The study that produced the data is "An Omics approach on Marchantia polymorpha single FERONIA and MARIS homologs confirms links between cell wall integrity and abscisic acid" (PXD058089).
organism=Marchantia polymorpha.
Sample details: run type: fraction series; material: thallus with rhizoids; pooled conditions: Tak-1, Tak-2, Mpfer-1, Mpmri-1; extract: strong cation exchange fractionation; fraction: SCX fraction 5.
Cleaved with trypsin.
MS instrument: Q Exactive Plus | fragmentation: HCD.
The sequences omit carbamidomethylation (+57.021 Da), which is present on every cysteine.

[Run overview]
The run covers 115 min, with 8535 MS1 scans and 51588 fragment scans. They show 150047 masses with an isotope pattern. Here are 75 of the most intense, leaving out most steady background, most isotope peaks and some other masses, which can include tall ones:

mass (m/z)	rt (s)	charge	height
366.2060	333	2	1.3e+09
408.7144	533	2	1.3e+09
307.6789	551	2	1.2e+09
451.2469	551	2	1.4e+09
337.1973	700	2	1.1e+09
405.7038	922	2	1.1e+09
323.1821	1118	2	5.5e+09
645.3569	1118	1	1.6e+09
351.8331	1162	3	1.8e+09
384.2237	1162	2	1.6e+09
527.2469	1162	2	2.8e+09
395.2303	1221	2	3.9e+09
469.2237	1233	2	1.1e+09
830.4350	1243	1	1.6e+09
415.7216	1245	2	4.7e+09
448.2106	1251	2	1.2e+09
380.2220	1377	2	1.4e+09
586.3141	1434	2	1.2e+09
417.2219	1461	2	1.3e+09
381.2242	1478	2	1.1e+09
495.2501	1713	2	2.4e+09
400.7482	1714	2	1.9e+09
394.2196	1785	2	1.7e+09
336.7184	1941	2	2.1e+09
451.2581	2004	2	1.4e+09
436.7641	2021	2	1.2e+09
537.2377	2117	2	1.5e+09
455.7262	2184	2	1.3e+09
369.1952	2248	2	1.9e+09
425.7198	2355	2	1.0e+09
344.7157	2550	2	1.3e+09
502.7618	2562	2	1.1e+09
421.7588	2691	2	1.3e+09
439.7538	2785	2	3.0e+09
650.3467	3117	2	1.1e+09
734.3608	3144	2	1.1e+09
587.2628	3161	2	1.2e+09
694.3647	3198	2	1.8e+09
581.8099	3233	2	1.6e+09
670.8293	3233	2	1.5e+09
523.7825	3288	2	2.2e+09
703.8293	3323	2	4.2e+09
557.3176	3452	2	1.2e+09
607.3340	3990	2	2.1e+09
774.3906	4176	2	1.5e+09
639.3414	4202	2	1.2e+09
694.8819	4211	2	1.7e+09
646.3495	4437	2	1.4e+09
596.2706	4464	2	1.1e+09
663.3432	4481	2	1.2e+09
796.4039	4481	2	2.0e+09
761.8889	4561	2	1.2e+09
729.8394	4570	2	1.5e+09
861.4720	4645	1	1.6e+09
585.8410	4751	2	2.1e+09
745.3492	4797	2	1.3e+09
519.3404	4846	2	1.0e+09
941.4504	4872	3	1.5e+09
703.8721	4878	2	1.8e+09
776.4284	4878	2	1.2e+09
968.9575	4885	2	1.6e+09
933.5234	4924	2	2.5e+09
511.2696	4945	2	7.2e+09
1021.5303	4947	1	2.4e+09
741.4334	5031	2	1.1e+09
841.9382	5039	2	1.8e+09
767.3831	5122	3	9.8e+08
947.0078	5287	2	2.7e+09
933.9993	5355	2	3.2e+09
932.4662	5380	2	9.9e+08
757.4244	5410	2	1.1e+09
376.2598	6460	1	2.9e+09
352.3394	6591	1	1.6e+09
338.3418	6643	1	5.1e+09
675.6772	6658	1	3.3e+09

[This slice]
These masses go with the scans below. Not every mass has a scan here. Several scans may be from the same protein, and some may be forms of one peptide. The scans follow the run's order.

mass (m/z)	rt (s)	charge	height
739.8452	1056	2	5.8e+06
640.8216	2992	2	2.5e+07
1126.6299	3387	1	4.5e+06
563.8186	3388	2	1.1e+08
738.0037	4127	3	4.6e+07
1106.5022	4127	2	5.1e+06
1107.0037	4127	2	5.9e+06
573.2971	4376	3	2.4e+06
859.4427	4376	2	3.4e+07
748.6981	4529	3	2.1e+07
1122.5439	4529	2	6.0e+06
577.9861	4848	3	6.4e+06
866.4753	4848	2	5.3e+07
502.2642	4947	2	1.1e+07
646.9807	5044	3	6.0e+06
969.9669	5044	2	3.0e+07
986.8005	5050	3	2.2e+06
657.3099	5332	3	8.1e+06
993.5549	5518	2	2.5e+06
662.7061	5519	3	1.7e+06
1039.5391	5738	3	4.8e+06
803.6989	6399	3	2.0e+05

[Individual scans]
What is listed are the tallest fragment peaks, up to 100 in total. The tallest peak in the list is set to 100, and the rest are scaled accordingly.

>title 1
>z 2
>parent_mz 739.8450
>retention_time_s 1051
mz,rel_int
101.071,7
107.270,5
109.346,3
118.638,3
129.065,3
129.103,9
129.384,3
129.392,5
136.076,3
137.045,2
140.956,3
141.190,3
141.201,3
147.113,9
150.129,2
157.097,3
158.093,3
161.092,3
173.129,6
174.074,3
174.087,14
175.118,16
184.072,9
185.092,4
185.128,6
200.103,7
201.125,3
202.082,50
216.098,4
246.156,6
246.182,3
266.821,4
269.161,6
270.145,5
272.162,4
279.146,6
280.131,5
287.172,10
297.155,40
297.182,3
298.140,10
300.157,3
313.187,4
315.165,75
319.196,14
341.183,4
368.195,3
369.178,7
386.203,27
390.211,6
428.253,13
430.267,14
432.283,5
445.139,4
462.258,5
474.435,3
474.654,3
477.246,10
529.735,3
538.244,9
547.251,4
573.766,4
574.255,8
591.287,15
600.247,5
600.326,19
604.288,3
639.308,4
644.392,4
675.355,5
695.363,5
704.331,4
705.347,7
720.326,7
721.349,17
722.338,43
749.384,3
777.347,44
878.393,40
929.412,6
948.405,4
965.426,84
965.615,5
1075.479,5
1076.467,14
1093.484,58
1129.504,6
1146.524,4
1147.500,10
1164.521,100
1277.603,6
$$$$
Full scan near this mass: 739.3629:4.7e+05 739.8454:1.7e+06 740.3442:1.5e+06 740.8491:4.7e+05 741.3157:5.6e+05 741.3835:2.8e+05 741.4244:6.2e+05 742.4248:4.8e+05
Best candidate: NSIAQSTGENSGSAR
Posterior probability: 99%
Fragment assignments:
101.071: Q immonium
158.093: y1-NH3
173.129: SI-CO internal
174.087: a2
175.118: y1
184.072: b2-H2O
185.128: IA internal
200.103: AQ internal
201.125: SI internal
202.082: b2
216.098: QS internal
246.156: y2
272.162: SIA internal
287.172: a3
297.155: b3-H2O
298.140: b3-NH3
313.187: IAQ internal
315.165: b3
368.195: b4-H2O
369.178: b4-NH3
386.203: b4
390.211: y4
477.246: y5
538.244: y11-H2O++
547.251: y11++
574.255: y6-NH3
591.287: y6
639.308: y13++
720.326: y7
777.347: y8
878.393: y9
948.405: y10-NH3
965.426: y10
1075.479: y11-H2O
1076.467: y11-NH3
1093.484: y11
1147.500: y12-NH3
1164.521: y12
1277.603: y13

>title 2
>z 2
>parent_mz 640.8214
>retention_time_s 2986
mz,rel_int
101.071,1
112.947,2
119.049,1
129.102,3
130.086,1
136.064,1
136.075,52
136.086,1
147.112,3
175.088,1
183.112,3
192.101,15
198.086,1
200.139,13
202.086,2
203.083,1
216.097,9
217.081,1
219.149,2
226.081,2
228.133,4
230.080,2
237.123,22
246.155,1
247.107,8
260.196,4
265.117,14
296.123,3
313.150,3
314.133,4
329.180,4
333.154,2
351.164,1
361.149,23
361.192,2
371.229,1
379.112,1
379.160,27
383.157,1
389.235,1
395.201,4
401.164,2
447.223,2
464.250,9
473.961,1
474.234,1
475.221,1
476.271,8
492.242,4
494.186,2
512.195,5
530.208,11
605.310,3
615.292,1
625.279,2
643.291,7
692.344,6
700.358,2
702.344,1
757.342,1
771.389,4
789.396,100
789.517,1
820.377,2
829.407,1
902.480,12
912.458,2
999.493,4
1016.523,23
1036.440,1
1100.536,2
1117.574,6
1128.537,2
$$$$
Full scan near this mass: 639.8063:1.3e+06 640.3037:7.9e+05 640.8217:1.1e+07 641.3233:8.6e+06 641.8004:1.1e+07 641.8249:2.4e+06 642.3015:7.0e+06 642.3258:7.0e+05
Best candidate: YTNLPSESEIK
Posterior probability: 99%
Fragment assignments:
129.102: y1-H2O
130.086: y1-NH3
136.075: Y immonium
147.112: y1
198.086: TN-H2O internal
200.139: NL-CO internal
216.097: TN internal
217.081: SE internal
228.133: NL internal
237.123: a2
247.107: b2-H2O
260.196: y2
265.117: b2
296.123: PSE-H2O internal
314.133: PSE internal
329.180: TNL internal
351.164: a3
361.149: b3-H2O
371.229: y3-H2O
379.160: b3
389.235: y3
395.201: y7++
401.164: PSES internal
464.250: a4
474.234: b4-H2O
475.221: b4-NH3
476.271: y4
492.242: b4
530.208: PSESE internal
605.310: y5
643.291: PSESEI internal
692.344: y6
771.389: y7-H2O
789.396: y7
902.480: y8
999.493: y9-NH3
1016.523: y9
1100.536: y10-NH3
1117.574: y10

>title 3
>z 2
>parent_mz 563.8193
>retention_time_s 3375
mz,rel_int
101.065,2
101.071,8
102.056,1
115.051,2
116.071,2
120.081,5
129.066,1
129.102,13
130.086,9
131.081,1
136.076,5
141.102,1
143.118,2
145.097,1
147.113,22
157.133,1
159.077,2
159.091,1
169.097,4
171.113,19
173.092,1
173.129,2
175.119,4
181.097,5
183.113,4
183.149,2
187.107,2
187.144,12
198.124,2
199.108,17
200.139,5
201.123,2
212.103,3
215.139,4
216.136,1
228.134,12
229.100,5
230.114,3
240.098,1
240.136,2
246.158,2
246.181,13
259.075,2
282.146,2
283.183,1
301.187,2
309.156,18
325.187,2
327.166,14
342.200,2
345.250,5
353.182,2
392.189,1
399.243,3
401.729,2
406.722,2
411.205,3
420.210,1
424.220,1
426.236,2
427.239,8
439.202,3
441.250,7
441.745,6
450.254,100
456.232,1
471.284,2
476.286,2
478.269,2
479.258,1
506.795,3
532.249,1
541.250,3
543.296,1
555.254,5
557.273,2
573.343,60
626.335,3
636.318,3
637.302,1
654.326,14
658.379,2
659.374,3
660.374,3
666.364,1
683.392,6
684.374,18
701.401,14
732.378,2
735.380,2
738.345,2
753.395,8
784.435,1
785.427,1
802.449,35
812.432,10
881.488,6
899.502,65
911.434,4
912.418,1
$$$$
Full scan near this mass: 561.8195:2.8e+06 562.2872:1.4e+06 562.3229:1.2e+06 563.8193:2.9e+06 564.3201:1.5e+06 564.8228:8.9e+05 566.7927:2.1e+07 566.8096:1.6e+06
Best candidate: GGLPTQPMVVK
Posterior probability: 99%
Fragment assignments:
101.071: Q immonium
115.051: b2
129.102: y1-H2O
130.086: y1-NH3
143.118: GL-CO internal
147.113: y1
171.113: GL internal
181.097: PT-H2O internal
199.108: PT internal
200.139: a3
212.103: TQ-H2O internal
228.134: b3
229.100: PM internal
230.114: TQ internal
246.181: y2
309.156: PTQ-H2O internal
325.187: b4
327.166: PTQ internal
345.250: y3
401.729: y7++
424.220: PTQP internal
426.236: b5
427.239: PMVV internal
441.250: y8-H2O++
441.745: y8-NH3++
450.254: y8++
476.286: y4
506.795: y9++
573.343: y5
654.326: PTQPMV internal
684.374: y6-NH3
701.401: y6
784.435: y7-H2O
785.427: y7-NH3
802.449: y7
881.488: y8-H2O
899.502: y8

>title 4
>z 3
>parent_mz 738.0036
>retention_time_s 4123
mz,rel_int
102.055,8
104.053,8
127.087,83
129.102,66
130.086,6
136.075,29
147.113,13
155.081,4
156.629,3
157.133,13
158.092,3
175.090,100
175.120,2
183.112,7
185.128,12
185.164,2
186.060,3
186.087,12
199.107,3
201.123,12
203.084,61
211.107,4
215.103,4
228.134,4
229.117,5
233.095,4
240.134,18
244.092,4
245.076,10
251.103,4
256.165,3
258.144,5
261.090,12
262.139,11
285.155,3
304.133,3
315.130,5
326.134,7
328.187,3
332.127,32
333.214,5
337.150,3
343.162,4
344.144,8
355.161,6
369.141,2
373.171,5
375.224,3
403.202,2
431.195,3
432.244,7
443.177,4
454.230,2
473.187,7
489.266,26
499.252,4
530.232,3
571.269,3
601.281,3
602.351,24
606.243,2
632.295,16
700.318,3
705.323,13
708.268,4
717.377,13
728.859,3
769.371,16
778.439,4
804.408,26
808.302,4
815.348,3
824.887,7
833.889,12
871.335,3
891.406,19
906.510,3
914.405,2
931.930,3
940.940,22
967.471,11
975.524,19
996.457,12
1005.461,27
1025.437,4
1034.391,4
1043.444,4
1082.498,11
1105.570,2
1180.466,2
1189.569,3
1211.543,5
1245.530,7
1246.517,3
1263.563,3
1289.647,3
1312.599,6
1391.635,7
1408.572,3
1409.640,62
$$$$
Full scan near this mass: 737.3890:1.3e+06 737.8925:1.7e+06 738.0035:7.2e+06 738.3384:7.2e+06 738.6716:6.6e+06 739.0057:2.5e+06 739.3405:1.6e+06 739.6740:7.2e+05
Best candidate: AMEVDEKPTEDYSDIGGLDK
Posterior probability: 99%
Fragment assignments:
102.055: E immonium
104.053: M immonium
129.102: y1-H2O
130.086: y1-NH3
136.075: Y immonium
147.113: y1
175.090: a2
199.107: PT internal
201.123: EV-CO internal
203.084: b2
211.107: EV-H2O internal
215.103: VD internal
228.134: IGG internal
229.117: EV internal
233.095: ME-CO internal
240.134: EK-H2O internal
245.076: DE internal
251.103: YS internal
258.144: EK internal
261.090: ME internal
262.139: y2
304.133: a3
326.134: EVD-H2O internal
332.127: b3
343.162: DIGG internal
344.144: EVD internal
355.161: DEK-H2O internal
373.171: DEK internal
375.224: y3
403.202: a4
431.195: b4
432.244: y4
443.177: PTED internal
473.187: EVDE internal
489.266: y5
602.351: y6
606.243: PTEDY internal
705.323: y13++
717.377: y7
769.371: y14++
804.408: y8
824.887: y15-H2O++
833.889: y15++
891.406: y16++
931.930: y17-H2O++
940.940: y17++
967.471: y9
996.457: y18-H2O++
1005.461: y18++
1082.498: y10
1211.543: y11
1245.530: b11
1312.599: y12
1391.635: y13-H2O
1409.640: y13

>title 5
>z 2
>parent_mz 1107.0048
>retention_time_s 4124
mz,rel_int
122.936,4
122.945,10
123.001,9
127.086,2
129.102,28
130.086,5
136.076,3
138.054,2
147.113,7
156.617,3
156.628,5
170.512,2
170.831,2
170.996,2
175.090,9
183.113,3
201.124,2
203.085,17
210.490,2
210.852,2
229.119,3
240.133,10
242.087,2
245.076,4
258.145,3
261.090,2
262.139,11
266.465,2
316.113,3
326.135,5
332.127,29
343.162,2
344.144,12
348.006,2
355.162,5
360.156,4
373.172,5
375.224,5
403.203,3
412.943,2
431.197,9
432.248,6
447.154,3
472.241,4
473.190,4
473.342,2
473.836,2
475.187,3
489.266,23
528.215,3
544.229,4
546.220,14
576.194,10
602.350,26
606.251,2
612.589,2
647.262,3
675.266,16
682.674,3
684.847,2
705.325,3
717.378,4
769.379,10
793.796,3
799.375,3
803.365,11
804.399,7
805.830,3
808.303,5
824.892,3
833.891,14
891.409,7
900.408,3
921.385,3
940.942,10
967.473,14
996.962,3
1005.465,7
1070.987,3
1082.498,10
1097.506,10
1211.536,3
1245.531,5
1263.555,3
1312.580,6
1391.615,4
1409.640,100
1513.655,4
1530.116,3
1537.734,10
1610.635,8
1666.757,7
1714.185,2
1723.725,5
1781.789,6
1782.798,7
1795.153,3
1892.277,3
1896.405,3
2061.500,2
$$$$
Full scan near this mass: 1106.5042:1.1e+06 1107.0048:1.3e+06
Best candidate: AMEVDEKPTEDYSDIGGLDK via the M+1 peak
Posterior probability: 99%
Fragment assignments:
129.102: y1-H2O
130.086: y1-NH3
136.076: Y immonium
147.113: y1
175.090: a2
201.124: EV-CO internal
203.085: b2
229.119: EV internal
240.133: EK-H2O internal
245.076: DE internal
258.145: EK internal
261.090: ME internal
262.139: y2
326.135: EVD-H2O internal
332.127: b3
343.162: DIGG internal
344.144: EVD internal
355.162: DEK-H2O internal
360.156: MEV internal
373.172: DEK internal
375.224: y3
403.203: a4
431.197: b4
432.248: y4
472.241: y5-NH3
473.190: EVDE internal
475.187: MEVD internal
489.266: y5
528.215: b5-H2O
546.220: b5
602.350: y6
675.266: b6
705.325: y13++
717.378: y7
769.379: y14++
803.365: b7
804.399: y8
805.830: b14++
824.892: y15-H2O++
833.891: y15++
891.409: y16++
900.408: b8
940.942: y17++
967.473: y9
996.962: y18-NH3++
1005.465: y18++
1070.987: y19++
1082.498: y10
1097.506: precursor-H2O++
1211.536: y11
1245.531: b11
1312.580: y12
1391.615: y13-H2O
1409.640: y13
1537.734: y14
1610.635: b14
1666.757: y15
1723.725: b15
1781.789: y16
1782.798: y16 M+1

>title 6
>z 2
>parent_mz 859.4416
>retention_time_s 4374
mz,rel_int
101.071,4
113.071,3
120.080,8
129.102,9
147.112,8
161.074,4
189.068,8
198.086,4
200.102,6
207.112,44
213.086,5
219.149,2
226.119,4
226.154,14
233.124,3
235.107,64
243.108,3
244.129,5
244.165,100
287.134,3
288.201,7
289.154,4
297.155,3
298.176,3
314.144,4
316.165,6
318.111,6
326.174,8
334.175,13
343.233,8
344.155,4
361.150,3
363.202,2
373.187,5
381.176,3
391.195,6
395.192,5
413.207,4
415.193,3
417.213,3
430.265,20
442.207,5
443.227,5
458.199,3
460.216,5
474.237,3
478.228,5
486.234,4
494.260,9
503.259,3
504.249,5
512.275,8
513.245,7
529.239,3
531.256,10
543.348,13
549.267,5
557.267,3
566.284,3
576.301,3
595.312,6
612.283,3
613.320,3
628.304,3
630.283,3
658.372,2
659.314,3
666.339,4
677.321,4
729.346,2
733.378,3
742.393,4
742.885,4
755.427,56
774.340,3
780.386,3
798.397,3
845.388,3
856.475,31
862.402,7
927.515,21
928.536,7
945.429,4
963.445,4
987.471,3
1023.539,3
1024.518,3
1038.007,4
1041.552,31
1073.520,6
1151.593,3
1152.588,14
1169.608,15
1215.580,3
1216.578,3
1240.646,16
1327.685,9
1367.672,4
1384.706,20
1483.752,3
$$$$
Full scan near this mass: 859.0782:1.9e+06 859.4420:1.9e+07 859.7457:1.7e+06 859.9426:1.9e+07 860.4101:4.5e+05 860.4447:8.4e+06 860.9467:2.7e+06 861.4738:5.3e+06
Best candidate: SFVGSAQNATPDISVPK
Posterior probability: 99%
Fragment assignments:
101.071: Q immonium
120.080: F immonium
129.102: y1-H2O
147.112: y1
200.102: AQ internal
207.112: a2
213.086: PD internal
226.119: VGS-H2O internal
226.154: y2-H2O
235.107: b2
243.108: QN internal
244.129: VGS internal
244.165: y2
287.134: SAQ internal
314.144: AQN internal
316.165: b3-H2O
334.175: b3
343.233: y3
344.155: GSAQ internal
363.202: a4
373.187: b4-H2O
391.195: b4
415.193: QNAT internal
430.265: y4
460.216: b5-H2O
478.228: b5
512.275: y10-H2O++
531.256: b6-H2O
543.348: y5
549.267: b6
576.301: y11-H2O++
658.372: y6
659.314: b7-H2O
677.321: b7
733.378: y15-H2O++
742.393: y15++
755.427: y7
774.340: b8-NH3
856.475: y8
862.402: b9
927.515: y9
945.429: b10-H2O
963.445: b10
1023.539: y10-H2O
1024.518: y10-NH3
1041.552: y10
1151.593: y11-H2O
1152.588: y11-NH3
1169.608: y11
1240.646: y12
1327.685: y13
1367.672: y14-NH3
1384.706: y14
1483.752: y15

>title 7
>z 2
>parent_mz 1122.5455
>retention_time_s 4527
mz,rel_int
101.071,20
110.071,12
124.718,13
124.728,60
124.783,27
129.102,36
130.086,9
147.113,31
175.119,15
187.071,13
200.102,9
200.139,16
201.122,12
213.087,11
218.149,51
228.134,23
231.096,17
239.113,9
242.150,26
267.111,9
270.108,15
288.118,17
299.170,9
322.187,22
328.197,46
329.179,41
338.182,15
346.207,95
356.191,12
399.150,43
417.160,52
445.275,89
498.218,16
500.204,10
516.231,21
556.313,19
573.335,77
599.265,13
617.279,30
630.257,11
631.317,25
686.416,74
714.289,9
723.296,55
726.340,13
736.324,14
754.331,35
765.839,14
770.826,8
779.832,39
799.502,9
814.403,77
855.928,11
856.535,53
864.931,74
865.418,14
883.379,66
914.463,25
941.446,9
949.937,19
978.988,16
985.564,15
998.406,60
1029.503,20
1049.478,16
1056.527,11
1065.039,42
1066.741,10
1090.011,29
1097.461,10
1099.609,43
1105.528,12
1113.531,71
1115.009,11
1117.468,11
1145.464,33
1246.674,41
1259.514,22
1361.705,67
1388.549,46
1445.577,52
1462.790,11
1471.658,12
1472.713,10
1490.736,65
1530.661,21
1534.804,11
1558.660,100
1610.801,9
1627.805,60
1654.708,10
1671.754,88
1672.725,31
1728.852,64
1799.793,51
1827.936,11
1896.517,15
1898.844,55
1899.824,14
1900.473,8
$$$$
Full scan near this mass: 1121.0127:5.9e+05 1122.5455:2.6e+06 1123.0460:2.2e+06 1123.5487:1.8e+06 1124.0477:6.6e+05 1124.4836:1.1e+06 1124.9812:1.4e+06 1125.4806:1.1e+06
Best candidate: DATEVTHEDFNEGIIQVQAK
Posterior probability: 99%
Fragment assignments:
101.071: Q immonium
110.071: H immonium
129.102: y1-H2O
130.086: y1-NH3
147.113: y1
187.071: b2
200.102: QA internal
200.139: y2-H2O
201.122: y2-NH3
213.087: TE-H2O internal
218.149: y2
228.134: QV internal
231.096: TE internal
239.113: TH internal
242.150: IQ internal
267.111: HE internal
270.108: b3-H2O
288.118: b3
299.170: VQA internal
328.197: y3-H2O
329.179: y3-NH3
338.182: VTH internal
346.207: y3
356.191: QVQ internal
399.150: b4-H2O
417.160: b4
445.275: y4
498.218: b5-H2O
516.231: b5
556.313: y5-NH3
573.335: y5
599.265: b6-H2O
617.279: b6
630.257: b11++
686.416: y6
714.289: b13-H2O++
723.296: b13++
726.340: a7
736.324: b7-H2O
754.331: b7
770.826: b14-H2O++
779.832: b14++
799.502: y7
814.403: y14++
855.928: y15-H2O++
856.535: y8
864.931: y15++
883.379: b8
914.463: y16++
949.937: b17++
978.988: y17++
985.564: y9
998.406: b9
1029.503: y18++
1049.478: b19++
1056.527: y19-NH3++
1065.039: y19++
1099.609: y10
1113.531: precursor-H2O++
1145.464: b10
1246.674: y11
1259.514: b11
1361.705: y12
1388.549: b12
1445.577: b13
1472.713: y13-H2O
1490.736: y13
1530.661: a14
1558.660: b14
1610.801: y14-NH3
1627.805: y14
1654.708: b15-NH3
1671.754: b15
1728.852: y15
1799.793: b16
1827.936: y16
1898.844: b17

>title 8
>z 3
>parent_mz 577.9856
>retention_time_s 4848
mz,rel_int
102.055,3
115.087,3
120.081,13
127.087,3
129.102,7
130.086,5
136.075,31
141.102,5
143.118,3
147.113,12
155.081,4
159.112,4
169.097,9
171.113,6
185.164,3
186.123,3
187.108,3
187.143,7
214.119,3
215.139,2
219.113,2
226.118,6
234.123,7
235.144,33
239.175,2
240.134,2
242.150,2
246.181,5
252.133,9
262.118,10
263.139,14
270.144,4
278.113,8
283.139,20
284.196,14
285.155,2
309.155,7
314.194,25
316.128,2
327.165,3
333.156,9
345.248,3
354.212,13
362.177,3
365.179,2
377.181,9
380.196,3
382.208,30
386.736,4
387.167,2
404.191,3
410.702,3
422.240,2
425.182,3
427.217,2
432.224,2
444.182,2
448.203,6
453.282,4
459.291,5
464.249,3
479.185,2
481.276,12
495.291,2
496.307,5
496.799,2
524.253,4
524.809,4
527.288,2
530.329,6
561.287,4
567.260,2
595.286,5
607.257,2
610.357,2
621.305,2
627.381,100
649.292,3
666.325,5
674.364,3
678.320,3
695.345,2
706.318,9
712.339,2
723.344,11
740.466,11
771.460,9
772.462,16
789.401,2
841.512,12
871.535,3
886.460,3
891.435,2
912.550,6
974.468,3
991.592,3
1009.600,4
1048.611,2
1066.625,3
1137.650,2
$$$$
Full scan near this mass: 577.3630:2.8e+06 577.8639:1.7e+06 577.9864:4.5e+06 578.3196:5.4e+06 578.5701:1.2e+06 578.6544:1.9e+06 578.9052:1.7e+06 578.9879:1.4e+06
Best candidate: VYNFAAGPATLPANVVK
Posterior probability: 99%
Fragment assignments:
120.081: F immonium
127.087: GP-CO internal
129.102: y1-H2O
130.086: y1-NH3
136.075: Y immonium
141.102: PA-CO internal
147.113: y1
155.081: GP internal
169.097: PA internal
186.123: NV-CO internal
187.143: TL-CO internal
214.119: NV internal
215.139: TL internal
219.113: FA internal
226.118: AGP internal
234.123: NF-CO internal
235.144: a2
246.181: y2
252.133: PAT-H2O internal
262.118: NF internal
263.139: b2
270.144: PAT internal
278.113: YN internal
283.139: PAN internal
285.155: ANV internal
314.194: y6++
327.165: GPAT internal
333.156: NFA internal
345.248: y3
377.181: b3
382.208: PANV internal
404.191: NFAA internal
425.182: YNF internal
459.291: y4
481.276: PANVV internal
524.253: b4
524.809: y11-H2O++
530.329: y5
595.286: b5
610.357: y6-NH3
627.381: y6
649.292: b6-NH3
666.325: b6
695.345: a7
706.318: b7-NH3
723.344: b7
740.466: y7
841.512: y8
891.435: b9
912.550: y9
974.468: b10-H2O
991.592: y10-H2O
1009.600: y10
1048.611: y11-H2O
1066.625: y11
1137.650: y12

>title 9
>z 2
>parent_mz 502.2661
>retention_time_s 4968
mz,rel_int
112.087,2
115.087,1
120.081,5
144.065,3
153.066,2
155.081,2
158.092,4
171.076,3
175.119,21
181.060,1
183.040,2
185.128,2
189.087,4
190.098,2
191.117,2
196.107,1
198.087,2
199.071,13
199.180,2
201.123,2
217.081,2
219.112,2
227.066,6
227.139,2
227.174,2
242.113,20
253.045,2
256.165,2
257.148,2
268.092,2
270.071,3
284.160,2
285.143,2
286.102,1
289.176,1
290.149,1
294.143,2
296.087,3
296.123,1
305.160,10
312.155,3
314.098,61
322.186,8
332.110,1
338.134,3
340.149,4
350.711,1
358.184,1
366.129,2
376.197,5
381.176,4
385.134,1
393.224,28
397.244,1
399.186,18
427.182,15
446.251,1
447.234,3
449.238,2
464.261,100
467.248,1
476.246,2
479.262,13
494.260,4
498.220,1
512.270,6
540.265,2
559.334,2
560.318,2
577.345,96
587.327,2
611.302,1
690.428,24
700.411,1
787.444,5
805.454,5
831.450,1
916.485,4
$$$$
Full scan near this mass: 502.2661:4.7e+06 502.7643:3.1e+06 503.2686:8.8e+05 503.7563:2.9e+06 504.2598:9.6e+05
Best candidate: unidentified

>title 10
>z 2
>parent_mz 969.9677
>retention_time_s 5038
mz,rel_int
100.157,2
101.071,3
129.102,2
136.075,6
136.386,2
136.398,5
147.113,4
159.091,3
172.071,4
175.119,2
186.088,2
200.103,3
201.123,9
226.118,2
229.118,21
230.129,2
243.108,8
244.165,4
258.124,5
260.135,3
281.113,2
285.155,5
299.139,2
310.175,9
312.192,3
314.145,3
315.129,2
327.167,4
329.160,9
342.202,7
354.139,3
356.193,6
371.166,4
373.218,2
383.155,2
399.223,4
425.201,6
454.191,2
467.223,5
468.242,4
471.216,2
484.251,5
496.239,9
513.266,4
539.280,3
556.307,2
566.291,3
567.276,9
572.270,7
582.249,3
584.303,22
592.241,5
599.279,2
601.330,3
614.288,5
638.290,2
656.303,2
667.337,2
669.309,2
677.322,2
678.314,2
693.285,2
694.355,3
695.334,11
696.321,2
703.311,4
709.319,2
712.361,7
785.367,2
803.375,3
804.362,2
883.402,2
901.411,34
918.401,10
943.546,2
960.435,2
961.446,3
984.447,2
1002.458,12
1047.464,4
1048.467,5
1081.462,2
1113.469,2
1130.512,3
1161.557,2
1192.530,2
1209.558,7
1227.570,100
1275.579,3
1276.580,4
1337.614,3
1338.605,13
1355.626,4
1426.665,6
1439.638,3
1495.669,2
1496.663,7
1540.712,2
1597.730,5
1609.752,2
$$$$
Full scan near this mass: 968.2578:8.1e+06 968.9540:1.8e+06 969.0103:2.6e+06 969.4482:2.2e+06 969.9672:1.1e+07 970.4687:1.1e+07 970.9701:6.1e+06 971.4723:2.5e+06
Best candidate: DLLGNAQPQTPTMFDYK
Posterior probability: 99%
Fragment assignments:
101.071: Q immonium
129.102: y1-H2O
136.075: Y immonium
147.113: y1
172.071: GN internal
186.088: NA internal
200.103: AQ internal
201.123: a2
226.118: QP internal
229.118: b2
243.108: GNA internal
285.155: LGN internal
310.175: y2
314.145: NAQ internal
327.167: PQT internal
342.202: b3
356.193: LGNA internal
371.166: GNAQ internal
399.223: b4
425.201: y3
496.239: b5-NH3
513.266: b5
556.307: a6
566.291: b6-H2O
567.276: b6-NH3
572.270: y4
584.303: b6
592.241: PTMFD internal
614.288: y10++
656.303: PQTPTM internal
669.309: y11-H2O++
678.314: y11++
694.355: b7-H2O
695.334: b7-NH3
703.311: y5
712.361: b7
804.362: y6
883.402: y7-H2O
901.411: y7
961.446: precursor-NH3++
984.447: y8-H2O
1002.458: y8
1130.512: y9
1209.558: y10-H2O
1227.570: y10
1337.614: y11-H2O
1338.605: y11-NH3
1355.626: y11
1426.665: y12
1540.712: y13
1597.730: y14
Probable second peptide in the scan: WAALGYDISDDQQDIAR (2+, m/z 968.95): y1 175.119, b2 258.124, b3 329.160, y8 960.435, y9 1047.464, y11 1275.579, y13 1495.669

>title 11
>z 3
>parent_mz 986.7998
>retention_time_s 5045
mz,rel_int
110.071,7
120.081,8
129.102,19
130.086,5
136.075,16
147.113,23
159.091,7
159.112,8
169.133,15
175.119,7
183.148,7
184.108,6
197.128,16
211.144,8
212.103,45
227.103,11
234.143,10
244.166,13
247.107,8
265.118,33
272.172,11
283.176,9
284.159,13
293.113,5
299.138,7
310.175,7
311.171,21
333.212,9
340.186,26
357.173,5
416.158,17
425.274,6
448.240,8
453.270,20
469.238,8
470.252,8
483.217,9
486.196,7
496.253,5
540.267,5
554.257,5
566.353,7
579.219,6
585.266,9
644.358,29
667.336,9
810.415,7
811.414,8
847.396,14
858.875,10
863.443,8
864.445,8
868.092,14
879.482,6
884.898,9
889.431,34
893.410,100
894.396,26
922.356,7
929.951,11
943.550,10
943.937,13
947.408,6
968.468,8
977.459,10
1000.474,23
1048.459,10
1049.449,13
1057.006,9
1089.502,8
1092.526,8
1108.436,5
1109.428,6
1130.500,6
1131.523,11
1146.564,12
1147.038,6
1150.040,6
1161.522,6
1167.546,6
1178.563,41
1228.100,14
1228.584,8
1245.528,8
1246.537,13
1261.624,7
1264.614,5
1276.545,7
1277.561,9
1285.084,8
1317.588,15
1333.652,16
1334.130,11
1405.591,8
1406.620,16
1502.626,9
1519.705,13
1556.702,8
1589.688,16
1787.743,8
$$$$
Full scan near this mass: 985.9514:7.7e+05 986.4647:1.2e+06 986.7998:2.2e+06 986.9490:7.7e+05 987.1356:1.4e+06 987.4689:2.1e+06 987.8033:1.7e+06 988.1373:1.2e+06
Best candidate: EYPNVGDAILVADM(ox)SSNFCSKPVDVSK
Posterior probability: 99%
Fragment assignments:
120.081: F immonium
129.102: y1-H2O
130.086: y1-NH3
136.075: Y immonium
147.113: y1
234.143: y2
265.118: a2
293.113: b2
311.171: PNV internal
333.212: y3
357.173: GDAI internal
448.240: y4
483.217: PNVGD internal
486.196: b4-H2O
554.257: PNVGDA internal
585.266: b5-H2O
644.358: y6
858.875: y15++
889.431: y25+++
894.396: y16++
943.937: y17++
968.468: y18-CH4SO++
1000.474: y18++
1057.006: y19++
1092.526: y20++
1146.564: y22-CH4SO++
1150.040: y21++
1178.563: y22++
1228.100: y23++
1333.652: y25++
1406.620: b26++

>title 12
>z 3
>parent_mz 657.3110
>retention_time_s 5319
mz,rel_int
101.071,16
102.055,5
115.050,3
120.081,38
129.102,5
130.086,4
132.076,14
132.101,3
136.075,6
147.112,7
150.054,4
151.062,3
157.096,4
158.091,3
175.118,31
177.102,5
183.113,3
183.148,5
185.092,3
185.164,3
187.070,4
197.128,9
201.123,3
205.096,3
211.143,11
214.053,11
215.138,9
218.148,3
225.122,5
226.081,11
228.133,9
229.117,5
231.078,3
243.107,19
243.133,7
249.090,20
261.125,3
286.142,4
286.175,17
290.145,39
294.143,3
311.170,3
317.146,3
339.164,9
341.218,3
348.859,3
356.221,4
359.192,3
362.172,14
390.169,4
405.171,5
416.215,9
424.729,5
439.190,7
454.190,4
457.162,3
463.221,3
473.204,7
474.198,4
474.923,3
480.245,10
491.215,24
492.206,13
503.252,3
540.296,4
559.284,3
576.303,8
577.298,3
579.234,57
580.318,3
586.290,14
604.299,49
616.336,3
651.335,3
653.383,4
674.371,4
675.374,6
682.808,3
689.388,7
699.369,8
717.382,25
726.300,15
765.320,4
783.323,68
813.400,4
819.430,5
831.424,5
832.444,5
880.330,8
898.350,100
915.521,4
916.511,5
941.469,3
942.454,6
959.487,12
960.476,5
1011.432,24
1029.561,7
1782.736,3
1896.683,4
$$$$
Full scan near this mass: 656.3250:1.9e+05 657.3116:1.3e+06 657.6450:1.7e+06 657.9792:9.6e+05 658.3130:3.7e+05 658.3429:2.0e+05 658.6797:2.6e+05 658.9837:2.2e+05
Best candidate: TM(ox)LELLNQLDGFSSDDR
Posterior probability: 99%
Fragment assignments:
101.071: Q immonium
102.055: E immonium
120.081: F immonium
158.091: y1-NH3
175.118: y1
177.102: GF-CO internal
185.092: b2-CH4SO
201.123: LD-CO internal
205.096: GF internal
215.138: LE-CO internal
225.122: LE-H2O internal
228.133: LN internal
229.117: LD internal
231.078: b2-H2O
243.107: NQ internal
243.133: LE internal
249.090: b2
261.125: M(ox)L internal
290.145: y2
341.218: LLN internal
362.172: b3
390.169: M(ox)LE internal
405.171: y3
463.221: a4
473.204: b4-H2O
491.215: b4
492.206: y4
503.252: M(ox)LEL internal
576.303: a5
579.234: y5
586.290: b5-H2O
604.299: b5
653.383: b6-CH4SO
689.388: a6
699.369: b6-H2O
717.382: b6
726.300: y6
765.320: y7-H2O
783.323: y7
831.424: b7
898.350: y8
941.469: b8-H2O
942.454: b8-NH3
959.487: b8
1011.432: y9

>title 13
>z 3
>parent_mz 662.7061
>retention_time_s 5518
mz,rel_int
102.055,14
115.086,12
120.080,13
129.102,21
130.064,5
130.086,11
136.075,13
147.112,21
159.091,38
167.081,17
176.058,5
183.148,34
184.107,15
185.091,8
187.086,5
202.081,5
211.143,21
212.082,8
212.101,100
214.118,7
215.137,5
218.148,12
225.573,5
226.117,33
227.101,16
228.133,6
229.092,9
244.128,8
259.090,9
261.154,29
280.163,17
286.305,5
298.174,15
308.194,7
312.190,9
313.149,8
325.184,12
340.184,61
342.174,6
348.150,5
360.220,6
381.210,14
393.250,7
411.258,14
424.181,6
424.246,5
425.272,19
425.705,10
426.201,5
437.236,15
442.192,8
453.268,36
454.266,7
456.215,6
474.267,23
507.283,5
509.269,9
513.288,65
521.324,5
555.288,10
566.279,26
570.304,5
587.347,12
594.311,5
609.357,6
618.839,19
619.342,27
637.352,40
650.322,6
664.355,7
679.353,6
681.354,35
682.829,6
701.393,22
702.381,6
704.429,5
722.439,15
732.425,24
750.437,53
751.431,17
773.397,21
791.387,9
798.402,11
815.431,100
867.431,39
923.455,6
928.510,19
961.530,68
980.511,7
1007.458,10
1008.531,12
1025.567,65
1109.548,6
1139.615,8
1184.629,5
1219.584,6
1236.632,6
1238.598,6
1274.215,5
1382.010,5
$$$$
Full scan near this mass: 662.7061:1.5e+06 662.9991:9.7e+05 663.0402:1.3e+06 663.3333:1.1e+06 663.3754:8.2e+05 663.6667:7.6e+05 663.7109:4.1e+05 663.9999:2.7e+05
Best candidate: LPEIPSIPNPLNNLNVNK
Posterior probability: 98%
Fragment assignments:
102.055: E immonium
129.102: y1-H2O
130.086: y1-NH3
147.112: y1
167.081: PS-H2O internal
183.148: a2
184.107: PN-CO internal
185.091: PS internal
211.143: b2
212.101: PN internal
214.118: NV internal
227.101: PE internal
228.133: LN internal
229.092: NN internal
244.128: y2-NH3
261.154: y2
280.163: IPS-H2O internal
298.174: IPS internal
312.190: a3
325.184: IPN internal
340.184: b3
342.174: LNN internal
360.220: y3
411.258: IPSI internal
425.272: a4
437.236: PEIP internal
453.268: b4
456.215: NNLN internal
474.267: y4
509.269: PSIPN internal
513.288: y9++
570.304: y10++
587.347: y5
609.357: a6
618.839: y11++
619.342: b6-H2O
637.352: b6
650.322: PNPLNN internal
701.393: y6
722.439: a7
732.425: b7-H2O
750.437: b7
798.402: y7-NH3
815.431: y7
928.510: y8
961.530: b9
1025.567: y9
1139.615: y10
Probable second peptide in the scan: ESPQPPLEELWSNVYAK (3+, m/z 663.00): y2 218.148, y3 381.210, b4 442.192, y6 681.354, y7 867.431, y8 980.511, b9 1007.458, y9 1109.548, y10 1238.598

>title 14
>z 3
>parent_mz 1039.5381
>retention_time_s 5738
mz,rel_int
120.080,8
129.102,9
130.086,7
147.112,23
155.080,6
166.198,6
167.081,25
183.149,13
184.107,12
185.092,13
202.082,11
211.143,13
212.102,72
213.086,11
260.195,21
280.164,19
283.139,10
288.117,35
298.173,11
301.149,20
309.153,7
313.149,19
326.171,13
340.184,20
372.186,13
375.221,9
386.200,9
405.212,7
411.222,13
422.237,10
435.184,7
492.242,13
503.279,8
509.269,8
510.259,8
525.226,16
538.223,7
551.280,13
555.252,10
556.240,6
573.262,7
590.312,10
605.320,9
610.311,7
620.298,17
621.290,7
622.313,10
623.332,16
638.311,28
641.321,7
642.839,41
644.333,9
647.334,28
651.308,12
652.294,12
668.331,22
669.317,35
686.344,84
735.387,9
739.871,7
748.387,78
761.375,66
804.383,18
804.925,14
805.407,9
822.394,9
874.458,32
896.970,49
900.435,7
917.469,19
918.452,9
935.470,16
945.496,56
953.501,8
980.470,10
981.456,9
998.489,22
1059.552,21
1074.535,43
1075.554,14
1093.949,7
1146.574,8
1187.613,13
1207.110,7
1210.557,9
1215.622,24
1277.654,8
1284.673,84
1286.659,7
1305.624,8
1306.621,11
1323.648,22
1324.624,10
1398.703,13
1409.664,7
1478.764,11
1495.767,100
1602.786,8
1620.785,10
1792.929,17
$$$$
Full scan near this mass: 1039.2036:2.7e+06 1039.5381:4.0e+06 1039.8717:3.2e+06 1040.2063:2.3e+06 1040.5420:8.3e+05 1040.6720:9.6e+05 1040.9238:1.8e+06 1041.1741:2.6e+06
Best candidate: NSVASNLPNTPDLPSLPNPLEAINGSQDLK via the M+1 peak
Posterior probability: 99%
Fragment assignments:
129.102: y1-H2O
130.086: y1-NH3
147.112: y1
167.081: PS-H2O internal
183.149: LP-CO internal
184.107: PN-CO internal
185.092: PS internal
202.082: b2
211.143: LP internal
212.102: PN internal
213.086: PD internal
260.195: y2
280.164: LPS-H2O internal
283.139: b3-H2O
298.173: LPS internal
301.149: b3
309.153: PNP internal
313.149: PNT internal
326.171: PDL internal
340.184: PLE internal
372.186: b4
375.221: y3
386.200: ASNL internal
411.222: PLEA internal
422.237: LPNP internal
503.279: y4
509.269: PSLPN internal
525.226: PNTPD internal
551.280: PNPLE internal
555.252: b6-H2O
573.262: b6
590.312: y5
622.313: PNPLEA internal
623.332: PDLPSL internal
638.311: PNTPDL internal
642.839: y12++
647.334: y6
668.331: b7-H2O
669.317: b7-NH3
686.344: b7
739.871: y14-NH3++
748.387: y14++
761.375: y7
804.925: y15++
874.458: y8
896.970: y17++
945.496: y9
980.470: b10-H2O
981.456: b10-NH3
998.489: b10
1059.552: y20++
1074.535: y10
1187.613: y11
1207.110: y23-NH3++
1210.557: b12
1215.622: y23++
1284.673: y12
1305.624: b13-H2O
1306.621: b13-NH3
1323.648: b13
1398.703: y13
1495.767: y14
1792.929: y17

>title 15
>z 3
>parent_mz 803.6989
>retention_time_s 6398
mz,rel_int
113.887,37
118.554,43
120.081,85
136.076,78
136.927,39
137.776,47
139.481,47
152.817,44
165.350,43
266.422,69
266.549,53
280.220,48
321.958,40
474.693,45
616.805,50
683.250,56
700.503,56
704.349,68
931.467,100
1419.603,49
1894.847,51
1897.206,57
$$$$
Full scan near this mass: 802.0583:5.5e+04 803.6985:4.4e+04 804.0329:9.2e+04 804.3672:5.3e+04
Best candidate: not identified

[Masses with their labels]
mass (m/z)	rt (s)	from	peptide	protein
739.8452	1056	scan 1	NSIAQSTGENSGSAR	Uncharacterized protein (A0A2R6W875)
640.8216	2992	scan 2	YTNLPSESEIK	phosphoserine transaminase (A0A176VZU4)
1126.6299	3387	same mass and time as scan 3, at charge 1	GGLPTQPMVVK	phosphoserine transaminase (A0A176VZU4)
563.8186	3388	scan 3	GGLPTQPMVVK	phosphoserine transaminase (A0A176VZU4)
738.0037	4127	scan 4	AMEVDEKPTEDYSDIGGLDK	AAA+ ATPase domain-containing protein (A0A176WJA4)
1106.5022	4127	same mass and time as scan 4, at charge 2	AMEVDEKPTEDYSDIGGLDK	AAA+ ATPase domain-containing protein (A0A176WJA4)
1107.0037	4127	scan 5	AMEVDEKPTEDYSDIGGLDK via the M+1 peak	AAA+ ATPase domain-containing protein (A0A176WJA4)
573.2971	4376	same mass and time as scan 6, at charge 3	SFVGSAQNATPDISVPK	Uncharacterized protein (A0A2R6W875)
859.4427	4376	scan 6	SFVGSAQNATPDISVPK	Uncharacterized protein (A0A2R6W875)
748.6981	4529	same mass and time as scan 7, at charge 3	DATEVTHEDFNEGIIQVQAK	AAA+ ATPase domain-containing protein (A0A176WJA4)
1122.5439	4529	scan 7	DATEVTHEDFNEGIIQVQAK	AAA+ ATPase domain-containing protein (A0A176WJA4)
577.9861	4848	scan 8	VYNFAAGPATLPANVVK	phosphoserine transaminase (A0A176VZU4)
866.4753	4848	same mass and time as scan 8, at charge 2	VYNFAAGPATLPANVVK	phosphoserine transaminase (A0A176VZU4)
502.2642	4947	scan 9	unassigned	-
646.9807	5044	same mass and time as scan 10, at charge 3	DLLGNAQPQTPTMFDYK	phosphoserine transaminase (A0A176VZU4)
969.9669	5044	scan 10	DLLGNAQPQTPTMFDYK	phosphoserine transaminase (A0A176VZU4)
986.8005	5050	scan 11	EYPNVGDAILVADM(ox)SSNFCSKPVDVSK	phosphoserine transaminase (A0A176VZU4)
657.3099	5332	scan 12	TM(ox)LELLNQLDGFSSDDR	AAA+ ATPase domain-containing protein (A0A176WJA4)
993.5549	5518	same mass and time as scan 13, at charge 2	LPEIPSIPNPLNNLNVNK	Uncharacterized protein (A0A2R6W875)
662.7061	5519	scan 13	LPEIPSIPNPLNNLNVNK	Uncharacterized protein (A0A2R6W875)
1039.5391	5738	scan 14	NSVASNLPNTPDLPSLPNPLEAINGSQDLK via the M+1 peak	Uncharacterized protein (A0A2R6W875)
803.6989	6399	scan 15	unassigned	-

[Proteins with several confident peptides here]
- Scans 1, 6, 13 and 14: 4 peptides of Uncharacterized protein (MARPO_0130s0011, A0A2R6W875). These scans cover residues 199-213, 253-287 and 301-330 of its 371 residues.
- Scans 2, 3, 8, 10 and 11: 5 peptides of phosphoserine transaminase (AXG93_4368s2020, A0A176VZU4). These scans cover residues 113-123, 334-350, 457-467, 490-516 and 541-557 of its 692 residues.
- Scans 4, 5, 7 and 12: 3 peptides of AAA+ ATPase domain-containing protein (AXG93_862s1010, A0A176WJA4). These scans cover residues 159-178, 294-310 and 396-415 of its 424 residues.